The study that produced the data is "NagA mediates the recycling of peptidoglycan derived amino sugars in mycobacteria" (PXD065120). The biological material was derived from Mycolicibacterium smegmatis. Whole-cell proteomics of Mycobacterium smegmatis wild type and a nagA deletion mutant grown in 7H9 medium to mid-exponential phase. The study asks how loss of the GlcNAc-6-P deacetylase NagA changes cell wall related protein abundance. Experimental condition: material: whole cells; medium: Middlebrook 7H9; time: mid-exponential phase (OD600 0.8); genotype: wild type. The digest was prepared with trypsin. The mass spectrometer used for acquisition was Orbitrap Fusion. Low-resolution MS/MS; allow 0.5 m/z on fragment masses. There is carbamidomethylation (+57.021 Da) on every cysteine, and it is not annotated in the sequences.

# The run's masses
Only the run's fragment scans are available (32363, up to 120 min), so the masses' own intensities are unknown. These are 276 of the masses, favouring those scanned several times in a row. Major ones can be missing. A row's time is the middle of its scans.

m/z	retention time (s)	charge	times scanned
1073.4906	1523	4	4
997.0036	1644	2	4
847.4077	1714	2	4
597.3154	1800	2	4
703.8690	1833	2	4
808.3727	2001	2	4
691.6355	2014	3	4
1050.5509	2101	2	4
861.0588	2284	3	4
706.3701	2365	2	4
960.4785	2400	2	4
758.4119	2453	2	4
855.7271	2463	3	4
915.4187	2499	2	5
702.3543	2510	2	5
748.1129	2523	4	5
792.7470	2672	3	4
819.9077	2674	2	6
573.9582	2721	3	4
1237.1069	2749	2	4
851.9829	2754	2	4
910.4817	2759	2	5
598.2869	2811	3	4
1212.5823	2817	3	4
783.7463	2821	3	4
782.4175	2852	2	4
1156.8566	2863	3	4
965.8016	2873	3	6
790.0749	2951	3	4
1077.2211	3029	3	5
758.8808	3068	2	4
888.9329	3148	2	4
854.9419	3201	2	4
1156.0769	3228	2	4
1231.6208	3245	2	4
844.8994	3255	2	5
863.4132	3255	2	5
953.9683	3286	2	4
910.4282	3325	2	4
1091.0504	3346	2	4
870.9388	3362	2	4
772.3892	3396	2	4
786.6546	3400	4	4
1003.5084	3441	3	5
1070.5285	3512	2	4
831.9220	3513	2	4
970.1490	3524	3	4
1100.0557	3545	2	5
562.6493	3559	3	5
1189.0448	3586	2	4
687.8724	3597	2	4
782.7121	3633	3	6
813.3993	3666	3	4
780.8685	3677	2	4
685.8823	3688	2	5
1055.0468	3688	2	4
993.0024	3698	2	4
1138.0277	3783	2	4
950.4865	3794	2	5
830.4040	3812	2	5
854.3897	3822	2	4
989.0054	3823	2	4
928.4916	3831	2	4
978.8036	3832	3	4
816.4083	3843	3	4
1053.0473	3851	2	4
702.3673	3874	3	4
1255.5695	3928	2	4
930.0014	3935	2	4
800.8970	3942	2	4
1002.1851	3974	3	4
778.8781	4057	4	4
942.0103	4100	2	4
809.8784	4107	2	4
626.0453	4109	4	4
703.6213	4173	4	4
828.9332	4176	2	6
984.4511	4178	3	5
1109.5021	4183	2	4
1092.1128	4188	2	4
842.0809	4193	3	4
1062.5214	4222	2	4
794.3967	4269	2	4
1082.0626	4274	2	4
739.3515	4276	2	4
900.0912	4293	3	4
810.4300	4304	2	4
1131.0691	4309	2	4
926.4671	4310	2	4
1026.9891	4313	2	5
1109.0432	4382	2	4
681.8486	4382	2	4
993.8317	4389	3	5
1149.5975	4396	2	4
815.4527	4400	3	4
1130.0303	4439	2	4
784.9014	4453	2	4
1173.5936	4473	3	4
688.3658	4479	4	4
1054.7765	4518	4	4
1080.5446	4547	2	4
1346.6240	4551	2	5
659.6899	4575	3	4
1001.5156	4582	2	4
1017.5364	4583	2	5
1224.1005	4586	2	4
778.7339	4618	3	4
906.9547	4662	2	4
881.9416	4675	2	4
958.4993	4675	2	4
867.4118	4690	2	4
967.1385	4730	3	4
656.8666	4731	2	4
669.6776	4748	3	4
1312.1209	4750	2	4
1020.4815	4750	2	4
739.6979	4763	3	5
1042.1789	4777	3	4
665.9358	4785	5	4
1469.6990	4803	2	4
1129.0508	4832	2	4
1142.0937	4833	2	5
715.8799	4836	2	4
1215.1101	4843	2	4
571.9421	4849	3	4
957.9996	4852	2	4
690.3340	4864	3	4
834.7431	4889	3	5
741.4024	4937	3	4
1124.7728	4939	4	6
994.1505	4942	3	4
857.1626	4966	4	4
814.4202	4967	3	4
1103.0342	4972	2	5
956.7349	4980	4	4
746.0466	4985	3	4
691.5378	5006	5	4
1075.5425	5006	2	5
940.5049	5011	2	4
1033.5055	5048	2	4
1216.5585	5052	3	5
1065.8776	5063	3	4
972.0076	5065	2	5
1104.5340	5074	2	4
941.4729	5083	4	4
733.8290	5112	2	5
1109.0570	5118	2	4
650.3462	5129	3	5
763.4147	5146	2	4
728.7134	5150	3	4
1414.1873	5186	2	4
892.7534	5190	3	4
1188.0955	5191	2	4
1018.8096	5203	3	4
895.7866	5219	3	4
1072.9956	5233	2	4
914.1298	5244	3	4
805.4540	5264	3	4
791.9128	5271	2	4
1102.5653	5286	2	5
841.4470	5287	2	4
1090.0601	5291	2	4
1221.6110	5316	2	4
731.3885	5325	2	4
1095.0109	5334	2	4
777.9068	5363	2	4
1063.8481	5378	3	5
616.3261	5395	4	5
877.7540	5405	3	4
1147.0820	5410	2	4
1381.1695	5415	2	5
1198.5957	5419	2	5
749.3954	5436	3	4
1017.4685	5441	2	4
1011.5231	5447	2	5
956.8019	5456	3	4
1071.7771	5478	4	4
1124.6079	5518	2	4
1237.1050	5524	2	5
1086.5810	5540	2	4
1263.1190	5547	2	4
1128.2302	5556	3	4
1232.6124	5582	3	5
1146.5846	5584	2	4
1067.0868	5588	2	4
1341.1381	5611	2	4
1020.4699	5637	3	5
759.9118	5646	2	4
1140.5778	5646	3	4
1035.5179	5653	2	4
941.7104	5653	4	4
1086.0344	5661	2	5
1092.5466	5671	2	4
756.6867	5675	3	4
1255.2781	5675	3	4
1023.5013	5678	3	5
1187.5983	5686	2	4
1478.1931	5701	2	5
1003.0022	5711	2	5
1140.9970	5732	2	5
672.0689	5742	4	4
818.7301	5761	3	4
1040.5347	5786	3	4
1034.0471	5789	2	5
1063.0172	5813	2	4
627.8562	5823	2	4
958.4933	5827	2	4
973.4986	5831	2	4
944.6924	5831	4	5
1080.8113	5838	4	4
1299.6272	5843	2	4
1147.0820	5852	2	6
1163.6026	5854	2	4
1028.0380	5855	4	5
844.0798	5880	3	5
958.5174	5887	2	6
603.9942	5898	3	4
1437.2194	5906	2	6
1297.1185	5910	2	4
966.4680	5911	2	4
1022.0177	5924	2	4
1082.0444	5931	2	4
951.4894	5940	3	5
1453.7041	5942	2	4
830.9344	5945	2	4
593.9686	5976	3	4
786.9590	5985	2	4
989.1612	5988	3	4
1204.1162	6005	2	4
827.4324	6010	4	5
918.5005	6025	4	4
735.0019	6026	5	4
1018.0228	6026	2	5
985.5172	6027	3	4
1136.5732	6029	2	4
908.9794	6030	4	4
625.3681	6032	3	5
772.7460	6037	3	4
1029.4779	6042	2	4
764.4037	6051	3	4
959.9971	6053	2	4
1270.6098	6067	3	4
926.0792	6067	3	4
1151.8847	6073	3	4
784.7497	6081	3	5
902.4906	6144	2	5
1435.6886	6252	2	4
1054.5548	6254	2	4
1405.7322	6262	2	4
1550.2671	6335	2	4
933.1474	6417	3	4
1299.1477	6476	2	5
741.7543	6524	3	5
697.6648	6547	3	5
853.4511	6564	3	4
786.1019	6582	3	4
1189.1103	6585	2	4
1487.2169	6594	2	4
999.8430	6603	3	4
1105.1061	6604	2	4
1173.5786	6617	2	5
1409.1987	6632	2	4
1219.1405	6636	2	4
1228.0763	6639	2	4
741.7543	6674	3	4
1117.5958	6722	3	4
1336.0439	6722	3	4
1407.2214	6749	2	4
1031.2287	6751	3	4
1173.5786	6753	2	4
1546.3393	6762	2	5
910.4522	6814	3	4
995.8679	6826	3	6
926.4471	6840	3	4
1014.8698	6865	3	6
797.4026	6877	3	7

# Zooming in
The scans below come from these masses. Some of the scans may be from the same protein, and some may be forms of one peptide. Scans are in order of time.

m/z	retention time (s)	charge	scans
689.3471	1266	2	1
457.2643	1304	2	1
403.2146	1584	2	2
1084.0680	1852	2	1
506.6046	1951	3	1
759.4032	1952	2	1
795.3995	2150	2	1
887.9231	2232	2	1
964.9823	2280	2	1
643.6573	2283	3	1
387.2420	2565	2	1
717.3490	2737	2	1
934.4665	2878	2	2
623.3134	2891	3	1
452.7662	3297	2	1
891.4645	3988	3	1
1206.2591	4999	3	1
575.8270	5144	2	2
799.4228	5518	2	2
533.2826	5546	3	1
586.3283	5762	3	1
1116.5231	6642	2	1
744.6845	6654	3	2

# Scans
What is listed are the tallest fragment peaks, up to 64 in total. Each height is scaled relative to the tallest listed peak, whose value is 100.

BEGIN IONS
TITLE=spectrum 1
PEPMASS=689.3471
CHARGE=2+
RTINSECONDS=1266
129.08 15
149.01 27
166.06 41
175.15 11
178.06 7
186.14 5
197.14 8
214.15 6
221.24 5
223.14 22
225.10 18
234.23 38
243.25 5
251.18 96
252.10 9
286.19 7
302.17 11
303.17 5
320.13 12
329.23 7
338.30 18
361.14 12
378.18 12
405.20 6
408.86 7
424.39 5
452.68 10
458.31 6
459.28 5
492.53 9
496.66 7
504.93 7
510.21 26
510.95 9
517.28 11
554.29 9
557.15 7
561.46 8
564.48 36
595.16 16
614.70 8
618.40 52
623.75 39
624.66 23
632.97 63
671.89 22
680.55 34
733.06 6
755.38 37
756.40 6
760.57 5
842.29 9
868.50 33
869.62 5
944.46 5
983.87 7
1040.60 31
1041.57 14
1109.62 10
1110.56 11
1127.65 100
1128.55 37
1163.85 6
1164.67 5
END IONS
Peaks accounted for: 175.15 [y1], 361.14 [y3], 561.46 [y5], 618.40 [y6], 755.38 [y7], 868.50 [y8], 492.53 [y9^2], 1040.60 [y10], 1127.65 [y11], 564.48 [y11^2], 632.97 [y12^2], 251.18 [b2], 338.30 [b3], 510.21 [b5], 760.57 [b7], 1109.62 [y11-18], 1110.56 [y11-17], 320.13 [b3-18], 223.14 [a2], 378.18 [y7^2 or b4-17], 680.55 [prec-18^2], 756.40 [y7 isotope], 869.62 [y8 isotope], 1041.57 [y10 isotope], 1128.55 [y11 isotope]
Candidate: LHSGDIHGAEVSR
Conf.: secure, 99%

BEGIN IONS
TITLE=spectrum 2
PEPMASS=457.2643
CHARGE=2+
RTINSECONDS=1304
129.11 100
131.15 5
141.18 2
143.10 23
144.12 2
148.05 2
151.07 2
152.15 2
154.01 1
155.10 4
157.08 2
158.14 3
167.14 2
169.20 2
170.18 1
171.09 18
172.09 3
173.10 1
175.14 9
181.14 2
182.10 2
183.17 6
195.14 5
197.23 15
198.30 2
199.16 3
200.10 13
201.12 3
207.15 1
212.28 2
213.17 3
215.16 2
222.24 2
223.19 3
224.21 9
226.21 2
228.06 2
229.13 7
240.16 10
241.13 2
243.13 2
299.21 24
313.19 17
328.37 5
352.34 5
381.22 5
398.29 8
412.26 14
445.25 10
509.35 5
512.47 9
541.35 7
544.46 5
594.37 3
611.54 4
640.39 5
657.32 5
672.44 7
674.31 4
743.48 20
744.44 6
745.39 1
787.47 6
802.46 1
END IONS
Peaks accounted for: 175.14 [y1], 445.25 [y4], 544.46 [y5], 672.44 [y7], 743.48 [y8], 171.09 [b2], 299.21 [b4], 158.14 [y1-17], 224.21 [b3-18], 143.10 [a2], 744.44 [y8 isotope]
Candidate: AVAGAVAAQR
Conf.: secure, 99%

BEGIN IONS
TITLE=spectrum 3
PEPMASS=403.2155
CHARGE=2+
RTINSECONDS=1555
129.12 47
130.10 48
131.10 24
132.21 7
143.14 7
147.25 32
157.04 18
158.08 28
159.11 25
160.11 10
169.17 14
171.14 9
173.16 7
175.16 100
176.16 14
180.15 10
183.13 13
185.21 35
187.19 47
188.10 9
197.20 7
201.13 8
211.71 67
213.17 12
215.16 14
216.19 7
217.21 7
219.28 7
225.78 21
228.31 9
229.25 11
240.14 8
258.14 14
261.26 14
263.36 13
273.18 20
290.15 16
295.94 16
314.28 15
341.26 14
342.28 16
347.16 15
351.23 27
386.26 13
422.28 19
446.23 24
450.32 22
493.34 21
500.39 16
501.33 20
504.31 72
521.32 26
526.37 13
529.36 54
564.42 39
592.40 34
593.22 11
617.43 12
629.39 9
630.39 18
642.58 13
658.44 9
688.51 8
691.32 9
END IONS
Peaks accounted for: 175.16 [y1], 290.15 [y2], 347.16 [y3], 446.23 [y4], 213.17 [b2], 157.04 [y1-18], 158.08 [y1-17], 688.51 [y6-18], 342.28 [b3-18], 185.21 [a2]
Candidate: VLM[Oxidation]VGDR
Conf.: secure, 98%

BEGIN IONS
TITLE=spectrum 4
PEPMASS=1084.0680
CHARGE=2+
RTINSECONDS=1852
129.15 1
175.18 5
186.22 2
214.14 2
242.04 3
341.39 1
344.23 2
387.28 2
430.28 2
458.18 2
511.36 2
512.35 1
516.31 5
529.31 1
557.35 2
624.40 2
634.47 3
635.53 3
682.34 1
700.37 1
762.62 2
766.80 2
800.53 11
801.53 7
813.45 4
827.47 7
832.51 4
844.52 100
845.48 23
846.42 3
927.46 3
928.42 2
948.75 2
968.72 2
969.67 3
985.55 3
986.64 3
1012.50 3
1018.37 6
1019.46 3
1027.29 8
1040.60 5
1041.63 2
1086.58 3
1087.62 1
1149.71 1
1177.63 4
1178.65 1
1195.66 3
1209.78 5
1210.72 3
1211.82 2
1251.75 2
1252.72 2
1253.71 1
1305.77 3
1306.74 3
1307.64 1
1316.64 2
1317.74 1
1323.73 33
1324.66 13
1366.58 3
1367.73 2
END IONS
Peaks accounted for: 175.18 [y1], 516.31 [y4], 801.53 [y8], 1209.78 [y12], 845.48 [b9], 1305.77 [y13-17], 827.47 [b9-18], 846.42 [b9 isotope], 1210.72 [y12 isotope], 1306.74 [y13-17 isotope]
Candidate: DLTAATANSIPPTIGGGNIDIR
Conf.: outside chance, 35%

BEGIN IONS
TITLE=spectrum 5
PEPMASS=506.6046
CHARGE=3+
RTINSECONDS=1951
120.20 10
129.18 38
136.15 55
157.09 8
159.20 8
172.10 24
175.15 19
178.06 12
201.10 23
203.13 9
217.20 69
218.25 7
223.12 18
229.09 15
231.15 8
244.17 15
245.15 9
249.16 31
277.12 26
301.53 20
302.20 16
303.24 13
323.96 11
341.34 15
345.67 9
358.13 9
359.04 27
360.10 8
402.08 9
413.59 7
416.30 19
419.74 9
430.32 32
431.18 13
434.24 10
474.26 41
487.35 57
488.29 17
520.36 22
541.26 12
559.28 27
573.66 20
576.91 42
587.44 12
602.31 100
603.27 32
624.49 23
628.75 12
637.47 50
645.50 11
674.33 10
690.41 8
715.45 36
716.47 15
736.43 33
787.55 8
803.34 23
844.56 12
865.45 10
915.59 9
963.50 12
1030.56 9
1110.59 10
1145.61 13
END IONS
Peaks accounted for: 303.24 [y2], 416.30 [y3], 487.35 [y4], 244.17 [y4^2], 602.31 [y5], 715.45 [y6], 358.13 [y6^2], 844.56 [y7], 915.59 [y8], 1030.56 [y9], 1145.61 [y10], 637.47 [y11^2], 674.33 [b6], 803.34 [b7], 402.08 [b7^2], 129.18 [y1-18], 413.59 [y7-18^2], 217.20 [a2], 716.47 [y6 isotope]
Candidate: MIKDDAEIDALRK
Conf.: secure, 99%

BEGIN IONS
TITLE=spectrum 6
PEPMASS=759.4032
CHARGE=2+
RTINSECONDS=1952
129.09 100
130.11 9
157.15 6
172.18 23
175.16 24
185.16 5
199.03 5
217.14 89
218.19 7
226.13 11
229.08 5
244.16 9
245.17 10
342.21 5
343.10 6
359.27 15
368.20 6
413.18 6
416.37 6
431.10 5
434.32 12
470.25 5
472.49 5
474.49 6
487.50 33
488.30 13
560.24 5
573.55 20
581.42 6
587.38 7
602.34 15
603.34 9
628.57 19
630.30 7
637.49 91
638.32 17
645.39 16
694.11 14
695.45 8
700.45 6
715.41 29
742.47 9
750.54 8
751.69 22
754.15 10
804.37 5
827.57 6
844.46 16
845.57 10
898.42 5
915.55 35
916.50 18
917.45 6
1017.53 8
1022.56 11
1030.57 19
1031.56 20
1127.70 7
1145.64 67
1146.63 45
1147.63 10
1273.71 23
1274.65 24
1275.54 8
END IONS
The same neutral mass as scan 5, in a different charge state and at about the same time. Shared peaks include scan 5's y4, y5, y6, y7, y8, y9, y10 and y11^2.
Peaks accounted for: 416.37 [y3], 487.50 [y4], 602.34 [y5], 715.41 [y6], 844.46 [y7], 915.55 [y8], 1030.57 [y9], 1145.64 [y10], 573.55 [y10^2], 1273.71 [y11], 637.49 [y11^2], 694.11 [y12^2], 245.17 [b2], 488.30 [b4], 603.34 [b5], 916.50 [b8], 1031.56 [b9], 129.09 [y1-18], 827.57 [y7-17], 1127.70 [y10-18], 628.57 [y11-18^2], 470.25 [b4-18], 898.42 [b8-18], 217.14 [a2], 750.54 [prec-18^2], 845.57 [y7 isotope], 917.45 [b8 isotope], 1146.63 [y10 isotope]
Candidate: MIKDDAEIDALRK
Conf.: secure, 99%

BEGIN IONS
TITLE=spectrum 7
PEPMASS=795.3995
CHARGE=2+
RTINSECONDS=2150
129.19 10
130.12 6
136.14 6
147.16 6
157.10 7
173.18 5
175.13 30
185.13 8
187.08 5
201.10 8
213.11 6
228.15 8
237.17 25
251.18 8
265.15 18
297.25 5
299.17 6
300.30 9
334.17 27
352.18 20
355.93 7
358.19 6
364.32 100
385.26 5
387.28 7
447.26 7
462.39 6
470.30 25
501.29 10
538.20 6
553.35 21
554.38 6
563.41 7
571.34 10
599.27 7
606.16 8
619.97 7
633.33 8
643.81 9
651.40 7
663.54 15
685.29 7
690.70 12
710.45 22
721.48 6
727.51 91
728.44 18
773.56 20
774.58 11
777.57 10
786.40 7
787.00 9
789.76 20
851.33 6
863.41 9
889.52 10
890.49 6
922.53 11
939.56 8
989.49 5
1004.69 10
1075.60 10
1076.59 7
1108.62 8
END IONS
Peaks accounted for: 175.13 [y1], 501.29 [y4], 727.51 [y6], 939.56 [y8], 470.30 [y8^2], 563.41 [y10^2], 619.97 [y11^2], 663.54 [y12^2], 265.15 [b2], 352.18 [b3], 651.40 [b6], 863.41 [b8], 157.10 [y1-18], 385.26 [y3-17], 710.45 [y6-17], 922.53 [y8-17], 1108.62 [y10-17], 334.17 [b3-18], 447.26 [b4-18], 633.33 [b6-18], 237.17 [a2], 786.40 [prec-18^2], 136.14 [Y immonium], 728.44 [y6 isotope]
Candidate: TYSIGEPDPEVARR
Conf.: secure, 99%

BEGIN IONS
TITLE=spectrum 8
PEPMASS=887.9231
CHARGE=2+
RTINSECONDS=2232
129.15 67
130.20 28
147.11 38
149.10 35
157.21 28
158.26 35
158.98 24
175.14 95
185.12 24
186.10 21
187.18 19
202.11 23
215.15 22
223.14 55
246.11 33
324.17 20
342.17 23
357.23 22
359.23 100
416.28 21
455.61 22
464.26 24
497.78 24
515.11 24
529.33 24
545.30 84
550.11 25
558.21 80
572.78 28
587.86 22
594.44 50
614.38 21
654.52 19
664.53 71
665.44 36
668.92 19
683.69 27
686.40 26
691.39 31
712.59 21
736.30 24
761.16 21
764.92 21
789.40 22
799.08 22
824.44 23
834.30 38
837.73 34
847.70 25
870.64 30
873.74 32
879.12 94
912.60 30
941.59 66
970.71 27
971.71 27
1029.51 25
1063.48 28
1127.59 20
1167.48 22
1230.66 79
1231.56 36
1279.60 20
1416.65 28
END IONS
Peaks accounted for: 175.14 [y1], 359.23 [y3], 545.30 [y5], 941.59 [y9], 664.53 [y12^2], 246.11 [b2], 834.30 [b7], 558.21 [b10^2], 1230.66 [b11], 1416.65 [b13], 157.21 [y1-18], 342.17 [y3-17], 879.12 [prec-18^2], 1231.56 [b11 isotope]
Candidate: MNSDTERPALDADAIR
Conf.: probable, 90%

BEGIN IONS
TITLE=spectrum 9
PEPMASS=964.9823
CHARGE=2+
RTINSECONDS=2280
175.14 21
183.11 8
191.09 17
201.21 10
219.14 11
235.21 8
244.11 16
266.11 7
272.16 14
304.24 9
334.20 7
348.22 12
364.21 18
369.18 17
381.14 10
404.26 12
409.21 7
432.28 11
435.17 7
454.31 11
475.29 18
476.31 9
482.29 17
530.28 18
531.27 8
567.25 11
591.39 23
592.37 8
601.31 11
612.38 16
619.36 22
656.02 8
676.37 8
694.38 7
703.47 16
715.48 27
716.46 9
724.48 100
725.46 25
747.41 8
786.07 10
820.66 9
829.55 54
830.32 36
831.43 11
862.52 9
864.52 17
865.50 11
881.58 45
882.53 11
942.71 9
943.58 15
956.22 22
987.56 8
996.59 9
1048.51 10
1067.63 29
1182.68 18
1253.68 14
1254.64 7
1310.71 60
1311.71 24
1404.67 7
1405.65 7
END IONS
Peaks accounted for: 175.14 [y1], 404.26 [y4], 475.29 [y5], 612.38 [y6], 725.46 [y7], 881.58 [y9], 996.59 [y10], 1067.63 [y11], 1182.68 [y12], 1253.68 [y13], 1310.71 [y14], 656.02 [y14^2], 724.48 [y15^2], 829.55 [y17^2], 272.16 [b3], 369.18 [b4], 482.29 [b5], 619.36 [b6], 676.37 [b7], 747.41 [b8], 862.52 [b9], 1048.51 [b11], 864.52 [y9-17], 820.66 [y17-18^2], 601.31 [b6-18], 244.11 [a3], 454.31 [a5], 591.39 [a6], 956.22 [prec-18^2], 865.50 [y9-17 isotope], 882.53 [y9 isotope], 1254.64 [y13 isotope], 1311.71 [y14 isotope]
Candidate: VGDPIHGADADGVLHAGTAR
Conf.: secure, 99%

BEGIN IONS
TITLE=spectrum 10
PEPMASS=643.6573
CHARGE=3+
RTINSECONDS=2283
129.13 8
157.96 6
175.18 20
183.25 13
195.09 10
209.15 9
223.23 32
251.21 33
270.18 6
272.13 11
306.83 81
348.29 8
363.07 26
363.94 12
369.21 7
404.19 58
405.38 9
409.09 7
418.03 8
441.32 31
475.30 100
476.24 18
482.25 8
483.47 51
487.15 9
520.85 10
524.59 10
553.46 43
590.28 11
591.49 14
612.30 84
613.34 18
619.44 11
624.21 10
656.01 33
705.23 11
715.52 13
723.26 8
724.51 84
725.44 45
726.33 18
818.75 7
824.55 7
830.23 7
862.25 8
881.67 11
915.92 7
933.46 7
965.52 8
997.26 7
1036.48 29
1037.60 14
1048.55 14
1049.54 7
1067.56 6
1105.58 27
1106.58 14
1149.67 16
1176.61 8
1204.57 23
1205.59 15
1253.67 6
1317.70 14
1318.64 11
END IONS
The same neutral mass as scan 9, in a different charge state and at about the same time. Recurring here: that scan's y5, y6, y7, y9, y11, y13, y14^2 and y15^2.
Peaks accounted for: 175.18 [y1], 404.19 [y4], 475.30 [y5], 612.30 [y6], 306.83 [y6^2], 725.44 [y7], 824.55 [y8], 881.67 [y9], 441.32 [y9^2], 1067.56 [y11], 1253.67 [y13], 656.01 [y14^2], 724.51 [y15^2], 483.47 [y15^3], 915.92 [y19^2], 272.13 [b3], 369.21 [b4], 482.25 [b5], 619.44 [b6], 933.46 [b10], 1048.55 [b11], 524.59 [b11^2], 1105.58 [b12], 553.46 [b12^2], 1204.57 [b13], 1317.70 [b14], 715.52 [y15-18^2], 129.13 [a2], 1176.61 [a13], 405.38 [y4 isotope], 476.24 [y5 isotope], 613.34 [y6 isotope], 726.33 [y7 isotope], 1106.58 [b12 isotope], 1205.59 [b13 isotope], 1318.64 [b14 isotope]
Candidate: VGDPIHGADADGVLHAGTAR
Conf.: secure, 99%

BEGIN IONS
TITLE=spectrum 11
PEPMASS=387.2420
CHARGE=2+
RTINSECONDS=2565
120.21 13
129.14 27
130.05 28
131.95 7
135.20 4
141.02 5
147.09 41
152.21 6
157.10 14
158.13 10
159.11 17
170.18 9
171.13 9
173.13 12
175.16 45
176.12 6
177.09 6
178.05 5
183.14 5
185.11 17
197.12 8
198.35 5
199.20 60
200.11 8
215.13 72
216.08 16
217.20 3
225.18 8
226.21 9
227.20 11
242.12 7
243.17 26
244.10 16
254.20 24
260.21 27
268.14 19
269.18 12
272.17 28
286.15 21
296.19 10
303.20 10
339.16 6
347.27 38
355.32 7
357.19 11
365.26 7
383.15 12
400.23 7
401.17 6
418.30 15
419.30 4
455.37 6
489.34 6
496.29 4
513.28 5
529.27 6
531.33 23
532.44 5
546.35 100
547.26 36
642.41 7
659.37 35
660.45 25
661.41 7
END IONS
Peaks accounted for: 147.09 [y1], 260.21 [y2], 347.27 [y3], 418.30 [y4], 531.33 [y5], 660.45 [y6], 243.17 [b2], 129.14 [y1-18], 400.23 [y4-18], 513.28 [y5-18], 642.41 [y6-18], 225.18 [b2-18], 496.29 [b5-18], 215.13 [a2], 419.30 [y4 isotope], 532.44 [y5 isotope], 661.41 [y6 isotope]
Candidate: LELASLK
Conf.: secure, 99%

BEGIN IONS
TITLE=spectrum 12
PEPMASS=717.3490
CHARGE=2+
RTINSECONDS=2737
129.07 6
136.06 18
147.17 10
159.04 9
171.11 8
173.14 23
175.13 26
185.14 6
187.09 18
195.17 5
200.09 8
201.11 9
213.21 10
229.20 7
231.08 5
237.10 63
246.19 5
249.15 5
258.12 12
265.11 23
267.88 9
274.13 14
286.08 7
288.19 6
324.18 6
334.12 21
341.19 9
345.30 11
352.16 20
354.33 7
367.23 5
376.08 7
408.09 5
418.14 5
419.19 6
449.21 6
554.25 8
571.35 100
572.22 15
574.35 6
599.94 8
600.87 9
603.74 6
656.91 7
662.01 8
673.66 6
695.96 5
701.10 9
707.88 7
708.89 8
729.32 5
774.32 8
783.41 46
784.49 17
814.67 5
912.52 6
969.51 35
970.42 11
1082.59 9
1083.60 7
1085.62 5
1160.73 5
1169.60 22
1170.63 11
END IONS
Compared with scan 7, the neutral mass is about 156.10 Da lighter. The peaks in common include that scan's b2, b3 and y1. Shifted by that mass: that scan's y4 to 345.30 (y3 here), y6 to 571.35 (y5 here), y8 to 783.41 (y7 here).
Peaks accounted for: 175.13 [y1], 246.19 [y2], 345.30 [y3], 571.35 [y5], 783.41 [y7], 912.52 [y8], 969.51 [y9], 1082.59 [y10], 1169.60 [y11], 265.11 [b2], 352.16 [b3], 229.20 [y2-17], 554.25 [y5-17], 334.12 [b3-18], 237.10 [a2], 324.18 [a3], 136.06 [Y immonium], 572.22 [y5 isotope], 784.49 [y7 isotope], 970.42 [y9 isotope], 1083.60 [y10 isotope], 1170.63 [y11 isotope]
Candidate: TYSIGEPDPEVAR
Conf.: secure, 99%

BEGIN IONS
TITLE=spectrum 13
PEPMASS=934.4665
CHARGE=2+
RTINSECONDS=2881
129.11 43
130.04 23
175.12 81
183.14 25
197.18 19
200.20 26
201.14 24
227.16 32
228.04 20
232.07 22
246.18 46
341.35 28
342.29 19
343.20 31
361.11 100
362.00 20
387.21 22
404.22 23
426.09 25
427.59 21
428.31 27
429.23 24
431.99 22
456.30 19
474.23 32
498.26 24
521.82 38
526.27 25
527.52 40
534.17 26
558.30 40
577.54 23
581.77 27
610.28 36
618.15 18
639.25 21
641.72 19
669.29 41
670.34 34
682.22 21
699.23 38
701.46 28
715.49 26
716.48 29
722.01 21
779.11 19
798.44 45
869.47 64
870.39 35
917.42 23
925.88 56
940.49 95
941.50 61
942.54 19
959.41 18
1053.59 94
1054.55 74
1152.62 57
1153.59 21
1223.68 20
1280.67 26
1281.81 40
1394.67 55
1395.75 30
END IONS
Peaks accounted for: 175.12 [y1], 232.07 [y2], 404.22 [y4], 669.29 [y6], 798.44 [y7], 869.47 [y8], 940.49 [y9], 1053.59 [y10], 527.52 [y10^2], 1152.62 [y11], 1223.68 [y12], 1280.67 [y13], 1394.67 [y14], 246.18 [b3], 361.11 [b4], 474.23 [b5], 716.48 [b8], 387.21 [y4-17], 343.20 [b4-18], 456.30 [b5-18], 699.23 [b8-17], 362.00 [b4 isotope], 870.39 [y8 isotope], 941.50 [y9 isotope], 1054.55 [y10 isotope], 1153.59 [y11 isotope], 1395.75 [y14 isotope]
Candidate: SGTDINGAVLAAEHQTAGR
Conf.: secure, 99%

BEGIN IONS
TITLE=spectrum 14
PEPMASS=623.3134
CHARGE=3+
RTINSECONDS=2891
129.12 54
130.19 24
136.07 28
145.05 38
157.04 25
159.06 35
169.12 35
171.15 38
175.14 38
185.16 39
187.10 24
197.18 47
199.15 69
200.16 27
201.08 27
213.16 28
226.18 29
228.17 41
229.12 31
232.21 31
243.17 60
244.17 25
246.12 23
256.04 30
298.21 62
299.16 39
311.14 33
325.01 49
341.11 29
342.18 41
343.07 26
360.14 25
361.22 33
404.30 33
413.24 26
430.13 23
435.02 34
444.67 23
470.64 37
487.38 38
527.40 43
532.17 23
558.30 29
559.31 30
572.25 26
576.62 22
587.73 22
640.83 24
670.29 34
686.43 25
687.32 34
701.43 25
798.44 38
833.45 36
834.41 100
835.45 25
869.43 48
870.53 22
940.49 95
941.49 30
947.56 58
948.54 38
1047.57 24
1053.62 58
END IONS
Same neutral mass as scan 13, in a different charge state and at about the same time. Shared peaks include that scan's y1, y2, y4, y7, y8, y9, y10 and y10^2.
Peaks accounted for: 175.14 [y1], 232.21 [y2], 404.30 [y4], 532.17 [y5], 798.44 [y7], 869.43 [y8], 940.49 [y9], 470.64 [y9^2], 1053.62 [y10], 527.40 [y10^2], 640.83 [y13^2], 145.05 [b2], 246.12 [b3], 361.22 [b4], 157.04 [y1-18], 870.53 [y8 isotope], 941.49 [y9 isotope]
Candidate: SGTDINGAVLAAEHQTAGR
Conf.: secure, 99%

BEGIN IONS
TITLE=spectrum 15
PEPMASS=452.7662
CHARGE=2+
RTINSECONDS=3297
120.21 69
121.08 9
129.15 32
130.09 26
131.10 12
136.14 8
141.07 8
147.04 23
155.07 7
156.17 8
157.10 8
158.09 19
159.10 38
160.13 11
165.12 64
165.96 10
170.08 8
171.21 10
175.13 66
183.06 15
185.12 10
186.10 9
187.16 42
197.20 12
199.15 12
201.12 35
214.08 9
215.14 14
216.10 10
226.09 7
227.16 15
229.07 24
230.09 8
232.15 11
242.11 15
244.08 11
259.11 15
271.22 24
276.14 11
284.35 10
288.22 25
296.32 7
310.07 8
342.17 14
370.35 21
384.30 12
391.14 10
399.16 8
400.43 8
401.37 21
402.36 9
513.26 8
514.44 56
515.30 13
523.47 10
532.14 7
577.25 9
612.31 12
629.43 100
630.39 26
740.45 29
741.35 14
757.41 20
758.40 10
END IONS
Peaks accounted for: 175.13 [y1], 288.22 [y2], 401.37 [y3], 514.44 [y4], 629.43 [y5], 757.41 [y6], 276.14 [b2], 391.14 [b3], 157.10 [y1-18], 158.09 [y1-17], 271.22 [y2-17], 384.30 [y3-17], 740.45 [y6-17], 259.11 [b2-17], 515.30 [y4 isotope], 630.39 [y5 isotope], 741.35 [y6-17 isotope], 758.40 [y6 isotope]
Candidate: FQDILIR
Conf.: secure, 99%

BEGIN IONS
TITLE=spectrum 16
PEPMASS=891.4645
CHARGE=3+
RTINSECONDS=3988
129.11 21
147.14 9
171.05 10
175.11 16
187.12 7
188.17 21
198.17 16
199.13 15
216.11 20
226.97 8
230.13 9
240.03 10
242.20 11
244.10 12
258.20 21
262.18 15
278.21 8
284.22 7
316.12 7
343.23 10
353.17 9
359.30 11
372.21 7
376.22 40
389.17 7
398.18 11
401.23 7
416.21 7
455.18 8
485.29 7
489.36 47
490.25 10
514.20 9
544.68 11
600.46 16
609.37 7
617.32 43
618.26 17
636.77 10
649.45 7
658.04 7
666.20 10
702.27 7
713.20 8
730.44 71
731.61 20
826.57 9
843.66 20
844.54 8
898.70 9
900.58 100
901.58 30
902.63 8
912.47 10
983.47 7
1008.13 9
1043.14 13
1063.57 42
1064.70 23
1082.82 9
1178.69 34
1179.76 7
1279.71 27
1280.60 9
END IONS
Peaks accounted for: 175.11 [y1], 514.20 [y4], 912.47 [y8], 983.47 [y9], 1082.82 [y10], 353.17 [b4], 262.18 [b6^2], 544.68 [b11^2], 658.04 [b13^2], 1178.69 [y11-17], 278.21 [b3-18], 600.46 [b12-18^2], 900.58 [b18-18^2], 730.44 [b14-18^2 or y20-18^3], 1179.76 [y11-17 isotope]
Candidate: TGHGIGLSVHEEPYIVAGNNLPLER
Conf.: probable, 90%

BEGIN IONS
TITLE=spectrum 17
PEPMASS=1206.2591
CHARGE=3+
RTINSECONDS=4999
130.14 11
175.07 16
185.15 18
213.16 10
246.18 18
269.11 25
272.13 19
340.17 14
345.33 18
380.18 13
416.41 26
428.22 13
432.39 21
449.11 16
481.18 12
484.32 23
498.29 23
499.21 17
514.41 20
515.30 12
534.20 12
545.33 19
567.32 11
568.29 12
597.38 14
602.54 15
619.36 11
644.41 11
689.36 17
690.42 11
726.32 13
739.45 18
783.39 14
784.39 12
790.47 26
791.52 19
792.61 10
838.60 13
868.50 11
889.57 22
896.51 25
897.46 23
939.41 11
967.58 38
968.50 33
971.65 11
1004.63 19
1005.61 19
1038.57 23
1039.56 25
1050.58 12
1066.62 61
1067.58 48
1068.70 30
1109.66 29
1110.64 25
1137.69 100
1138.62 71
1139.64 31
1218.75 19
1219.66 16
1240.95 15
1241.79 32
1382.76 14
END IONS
Peaks accounted for: 246.18 [y2], 345.33 [y3], 416.41 [y4], 545.33 [y5], 602.54 [y6], 689.36 [y7], 790.47 [y8], 889.57 [y9], 1004.63 [y10], 1218.75 [y12], 1240.95 [y25^2], 272.13 [b2], 185.15 [b3^2], 498.29 [b4], 597.38 [b5], 726.32 [b6], 783.39 [b7], 896.51 [b8], 967.58 [b9], 484.32 [b9^2], 1066.62 [b10], 1137.69 [b11], 130.14 [y1-17], 868.50 [a8], 1109.66 [a11 or b23-18^2], 1067.58 [b10 isotope], 1138.62 [b11 isotope], 1219.66 [y12 isotope]
Candidate: RDPEVEGLAVAPGNAGTSSIADQYDVDVTSGEAVVK
Conf.: secure, 99%

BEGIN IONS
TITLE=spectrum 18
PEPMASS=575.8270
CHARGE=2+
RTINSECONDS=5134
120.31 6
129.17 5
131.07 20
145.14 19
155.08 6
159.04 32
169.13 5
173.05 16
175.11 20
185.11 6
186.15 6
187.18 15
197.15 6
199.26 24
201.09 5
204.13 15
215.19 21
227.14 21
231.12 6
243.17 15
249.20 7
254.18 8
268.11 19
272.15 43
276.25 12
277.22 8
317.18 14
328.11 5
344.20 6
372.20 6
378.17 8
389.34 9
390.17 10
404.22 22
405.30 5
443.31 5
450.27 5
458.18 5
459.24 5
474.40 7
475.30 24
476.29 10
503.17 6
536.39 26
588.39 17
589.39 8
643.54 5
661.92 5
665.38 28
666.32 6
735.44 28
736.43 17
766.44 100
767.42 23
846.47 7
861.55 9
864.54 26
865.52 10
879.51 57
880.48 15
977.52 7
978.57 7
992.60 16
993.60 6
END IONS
Peaks accounted for: 175.11 [y1], 276.25 [y2], 389.34 [y3], 536.39 [y4], 665.38 [y5], 766.44 [y6], 879.51 [y7], 992.60 [y8], 159.04 [b2], 272.15 [b3], 372.20 [y3-17], 861.55 [y7-18], 254.18 [b3-18], 131.07 [a2], 666.32 [y5 isotope], 767.42 [y6 isotope], 880.48 [y7 isotope], 993.60 [y8 isotope]
Candidate: SALLTEFLTR
Conf.: secure, 99%

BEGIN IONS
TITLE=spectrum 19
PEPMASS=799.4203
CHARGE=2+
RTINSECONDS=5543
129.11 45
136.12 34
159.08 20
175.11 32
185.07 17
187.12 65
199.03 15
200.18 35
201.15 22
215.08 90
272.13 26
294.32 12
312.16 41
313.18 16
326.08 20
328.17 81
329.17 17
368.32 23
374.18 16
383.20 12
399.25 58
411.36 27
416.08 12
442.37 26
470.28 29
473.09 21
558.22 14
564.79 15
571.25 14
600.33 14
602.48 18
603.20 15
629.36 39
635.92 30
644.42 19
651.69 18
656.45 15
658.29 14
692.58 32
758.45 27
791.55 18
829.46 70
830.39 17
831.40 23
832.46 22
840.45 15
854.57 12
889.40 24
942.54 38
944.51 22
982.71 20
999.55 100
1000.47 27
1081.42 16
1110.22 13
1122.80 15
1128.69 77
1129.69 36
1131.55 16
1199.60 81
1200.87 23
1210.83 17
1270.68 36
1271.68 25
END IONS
Peaks accounted for: 175.11 [y1], 312.16 [y2], 411.36 [y3], 558.22 [y4], 629.36 [y5], 758.45 [y6], 829.46 [y7], 942.54 [y8], 999.55 [y9], 1128.69 [y10], 564.79 [y10^2], 1199.60 [y11], 600.33 [y11^2], 1270.68 [y12], 635.92 [y12^2], 692.58 [y13^2], 215.08 [b2], 328.17 [b3], 399.25 [b4], 470.28 [b5], 656.45 [b7], 840.45 [b9], 187.12 [a2], 442.37 [a5], 571.25 [a6], 830.39 [y7 isotope], 1000.47 [y9 isotope], 1129.69 [y10 isotope], 1271.68 [y12 isotope]
Candidate: DVLAAEGLAEAFVHR
Conf.: secure, 99%

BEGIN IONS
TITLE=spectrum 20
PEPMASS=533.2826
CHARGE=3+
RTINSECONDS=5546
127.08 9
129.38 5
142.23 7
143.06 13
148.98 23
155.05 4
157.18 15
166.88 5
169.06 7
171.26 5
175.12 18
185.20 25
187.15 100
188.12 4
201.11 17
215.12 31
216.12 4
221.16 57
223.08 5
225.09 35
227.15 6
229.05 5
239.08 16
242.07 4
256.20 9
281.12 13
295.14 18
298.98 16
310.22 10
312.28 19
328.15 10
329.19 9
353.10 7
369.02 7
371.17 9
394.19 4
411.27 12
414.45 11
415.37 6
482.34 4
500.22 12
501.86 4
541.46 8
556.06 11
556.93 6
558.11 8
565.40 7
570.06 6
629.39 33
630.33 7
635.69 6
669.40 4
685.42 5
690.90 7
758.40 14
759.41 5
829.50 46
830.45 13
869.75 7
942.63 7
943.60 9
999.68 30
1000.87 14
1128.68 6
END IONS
Same neutral mass as scan 19, in a different charge state and at about the same time. The peaks in common include that scan's y2, y3, y5, y6, y7, y8, y9 and y10.
Peaks accounted for: 175.12 [y1], 312.28 [y2], 411.27 [y3], 629.39 [y5], 758.40 [y6], 829.50 [y7], 942.63 [y8], 999.68 [y9], 500.22 [y9^2], 1128.68 [y10], 215.12 [b2], 328.15 [b3], 157.18 [y1-18], 295.14 [y2-17], 556.06 [y10-18^2], 310.22 [b3-18], 187.15 [a2], 630.33 [y5 isotope], 759.41 [y6 isotope], 830.45 [y7 isotope], 1000.87 [y9 isotope]
Candidate: DVLAAEGLAEAFVHR
Conf.: secure, 99%

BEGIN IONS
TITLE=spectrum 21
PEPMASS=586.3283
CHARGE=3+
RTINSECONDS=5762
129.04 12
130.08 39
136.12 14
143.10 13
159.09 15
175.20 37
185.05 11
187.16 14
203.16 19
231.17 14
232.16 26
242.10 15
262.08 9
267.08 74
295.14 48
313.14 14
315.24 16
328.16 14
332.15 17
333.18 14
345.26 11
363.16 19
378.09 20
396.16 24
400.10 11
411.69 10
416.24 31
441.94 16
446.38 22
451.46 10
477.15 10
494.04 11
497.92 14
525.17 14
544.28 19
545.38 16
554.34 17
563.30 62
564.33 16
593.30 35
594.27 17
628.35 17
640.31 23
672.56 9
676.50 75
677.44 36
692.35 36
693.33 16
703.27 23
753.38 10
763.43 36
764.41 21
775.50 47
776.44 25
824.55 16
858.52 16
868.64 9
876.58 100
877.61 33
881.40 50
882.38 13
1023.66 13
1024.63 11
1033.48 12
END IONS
Peaks accounted for: 175.20 [y1], 262.08 [y2], 333.18 [y3], 446.38 [y4], 593.30 [y5], 692.35 [y6], 763.43 [y7], 876.58 [y8], 313.14 [b3], 640.31 [b6], 753.38 [b7], 824.55 [b8], 881.40 [b9], 497.92 [b10^2], 858.52 [y8-18], 295.14 [b3-18], 129.04 [a2], 594.27 [y5 isotope], 693.33 [y6 isotope], 764.41 [y7 isotope], 877.61 [y8 isotope], 882.38 [b9 isotope]
Candidate: VGRPDDIAGIAVFLASR
Conf.: secure, 99%

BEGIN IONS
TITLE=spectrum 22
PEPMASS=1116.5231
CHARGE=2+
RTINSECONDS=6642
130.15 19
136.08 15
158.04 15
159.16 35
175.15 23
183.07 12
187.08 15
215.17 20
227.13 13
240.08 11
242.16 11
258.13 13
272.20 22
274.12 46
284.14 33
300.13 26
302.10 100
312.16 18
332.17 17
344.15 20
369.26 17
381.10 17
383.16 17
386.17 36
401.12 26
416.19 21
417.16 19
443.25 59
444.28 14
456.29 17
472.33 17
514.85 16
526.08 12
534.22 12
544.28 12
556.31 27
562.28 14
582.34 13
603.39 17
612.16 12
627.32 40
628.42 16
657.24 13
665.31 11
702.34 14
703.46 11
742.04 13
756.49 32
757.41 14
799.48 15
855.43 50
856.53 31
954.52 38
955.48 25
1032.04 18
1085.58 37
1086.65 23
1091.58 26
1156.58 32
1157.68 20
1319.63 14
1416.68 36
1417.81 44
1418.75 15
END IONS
Peaks accounted for: 175.15 [y1], 386.17 [y4], 443.25 [y5], 556.31 [y6], 627.32 [y7], 756.49 [y8], 855.43 [y9], 954.52 [y10], 1085.58 [y11], 1156.58 [y12], 1319.63 [y13], 1416.68 [y14], 302.10 [b2], 401.12 [b3], 702.34 [b6], 158.04 [y1-17], 215.17 [y2-17], 312.16 [y3-17], 369.26 [y4-17], 284.14 [b2-18], 383.16 [b3-18], 274.12 [a2], 136.08 [Y immonium], 159.16 [W immonium], 444.28 [y5 isotope], 628.42 [y7 isotope], 757.41 [y8 isotope], 856.53 [y9 isotope], 955.48 [y10 isotope], 1086.65 [y11 isotope], 1157.68 [y12 isotope]
Candidate: DWVDGENPYAMVVEALGGPGR
Conf.: secure, 99%

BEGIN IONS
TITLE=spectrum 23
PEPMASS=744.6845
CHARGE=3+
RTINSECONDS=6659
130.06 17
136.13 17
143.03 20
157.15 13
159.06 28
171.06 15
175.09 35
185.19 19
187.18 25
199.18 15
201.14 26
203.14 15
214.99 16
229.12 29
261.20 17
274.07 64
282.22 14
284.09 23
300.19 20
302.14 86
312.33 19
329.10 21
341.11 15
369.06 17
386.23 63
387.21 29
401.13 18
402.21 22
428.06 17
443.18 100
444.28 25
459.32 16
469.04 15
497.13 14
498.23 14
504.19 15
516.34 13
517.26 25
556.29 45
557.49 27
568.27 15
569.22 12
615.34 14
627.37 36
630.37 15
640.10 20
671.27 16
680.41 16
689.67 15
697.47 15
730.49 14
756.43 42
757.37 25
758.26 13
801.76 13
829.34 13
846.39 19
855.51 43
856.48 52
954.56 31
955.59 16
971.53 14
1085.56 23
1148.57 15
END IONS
The same neutral mass as scan 22, at another charge and at about the same time. Shared peaks include scan 22's y4, y5, y6, y7, y8, y9, y10 and y11.
Peaks accounted for: 175.09 [y1], 329.10 [y3], 386.23 [y4], 443.18 [y5], 556.29 [y6], 627.37 [y7], 756.43 [y8], 855.51 [y9], 954.56 [y10], 1085.56 [y11], 302.14 [b2], 401.13 [b3], 516.34 [b4], 640.10 [b11^2], 157.15 [y1-18], 284.09 [b2-18], 498.23 [b4-18], 680.41 [b12-18^2], 274.07 [a2], 136.13 [Y immonium], 159.06 [W immonium], 444.28 [y5 isotope], 757.37 [y8 isotope], 955.59 [y10 isotope]
Candidate: DWVDGENPYAMVVEALGGPGR
Conf.: secure, 99%

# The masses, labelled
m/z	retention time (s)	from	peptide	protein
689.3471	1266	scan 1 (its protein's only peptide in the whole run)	LHSGDIHGAEVSR	Beta-lactamase related protein (A0R5H7) (rests on one peptide)
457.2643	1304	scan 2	AVAGAVAAQR	Benzaldehyde dehydrogenase II (I7FGI0)
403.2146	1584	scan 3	VLM[Oxidation]VGDR	Tyrosine-protein kinase PtkA (A0R097)
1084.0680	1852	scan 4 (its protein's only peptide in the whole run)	DLTAATANSIPPTIGGGNIDIR (only a guess)	Acetamidase/Formamidase (I7GDZ0), if the peptide is right (rests on one peptide)
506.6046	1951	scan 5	MIKDDAEIDALRK	pepE
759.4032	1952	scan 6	MIKDDAEIDALRK	pepE
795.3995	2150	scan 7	TYSIGEPDPEVARR	pepE
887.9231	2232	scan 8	MNSDTERPALDADAIR	birA
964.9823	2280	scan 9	VGDPIHGADADGVLHAGTAR	purD
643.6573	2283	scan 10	VGDPIHGADADGVLHAGTAR	purD
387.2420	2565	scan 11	LELASLK	pepE
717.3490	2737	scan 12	TYSIGEPDPEVAR	pepE
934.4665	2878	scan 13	SGTDINGAVLAAEHQTAGR	birA
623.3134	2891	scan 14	SGTDINGAVLAAEHQTAGR	birA
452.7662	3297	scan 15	FQDILIR	Benzaldehyde dehydrogenase II (I7FGI0)
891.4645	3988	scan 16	TGHGIGLSVHEEPYIVAGNNLPLER	pepE
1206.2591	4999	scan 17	RDPEVEGLAVAPGNAGTSSIADQYDVDVTSGEAVVK	purD
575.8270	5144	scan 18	SALLTEFLTR	birA
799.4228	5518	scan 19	DVLAAEGLAEAFVHR	pepE
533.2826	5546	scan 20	DVLAAEGLAEAFVHR	pepE
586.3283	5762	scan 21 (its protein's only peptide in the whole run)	VGRPDDIAGIAVFLASR	Rhamnolipids biosynthesis 3-oxoacyl-[acyl-carrier-protein] reductase (A0QNP9) (rests on one peptide)
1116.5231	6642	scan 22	DWVDGENPYAMVVEALGGPGR	pepE
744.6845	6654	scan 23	DWVDGENPYAMVVEALGGPGR	pepE

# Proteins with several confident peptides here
- Scans 2 and 15: 2 peptides of Benzaldehyde dehydrogenase II (MSMEI_4067, I7FGI0). These scans cover residues 50-59 and 87-93 of its 480 residues.
- Scans 5, 6, 7, 11, 12, 16, 19, 20, 22 and 23: 7 peptides of Dipeptidase pepE (pepE, I7GCC9). These scans cover residues 70-76, 89-109, 145-157, 246-259 and 289-328 of its 375 residues.
- Scans 8, 13, 14 and 18: 3 peptides of biotin--[biotin carboxyl-carrier protein] ligase (birA, I7G4Z9). These scans cover residues 1-16, 48-66 and 183-192 of its 270 residues.
- Scans 9, 10 and 17: 2 peptides of Phosphoribosylamine--glycine ligase (purD, I7GFT2). These scans cover residues 21-56 and 344-363 of its 422 residues.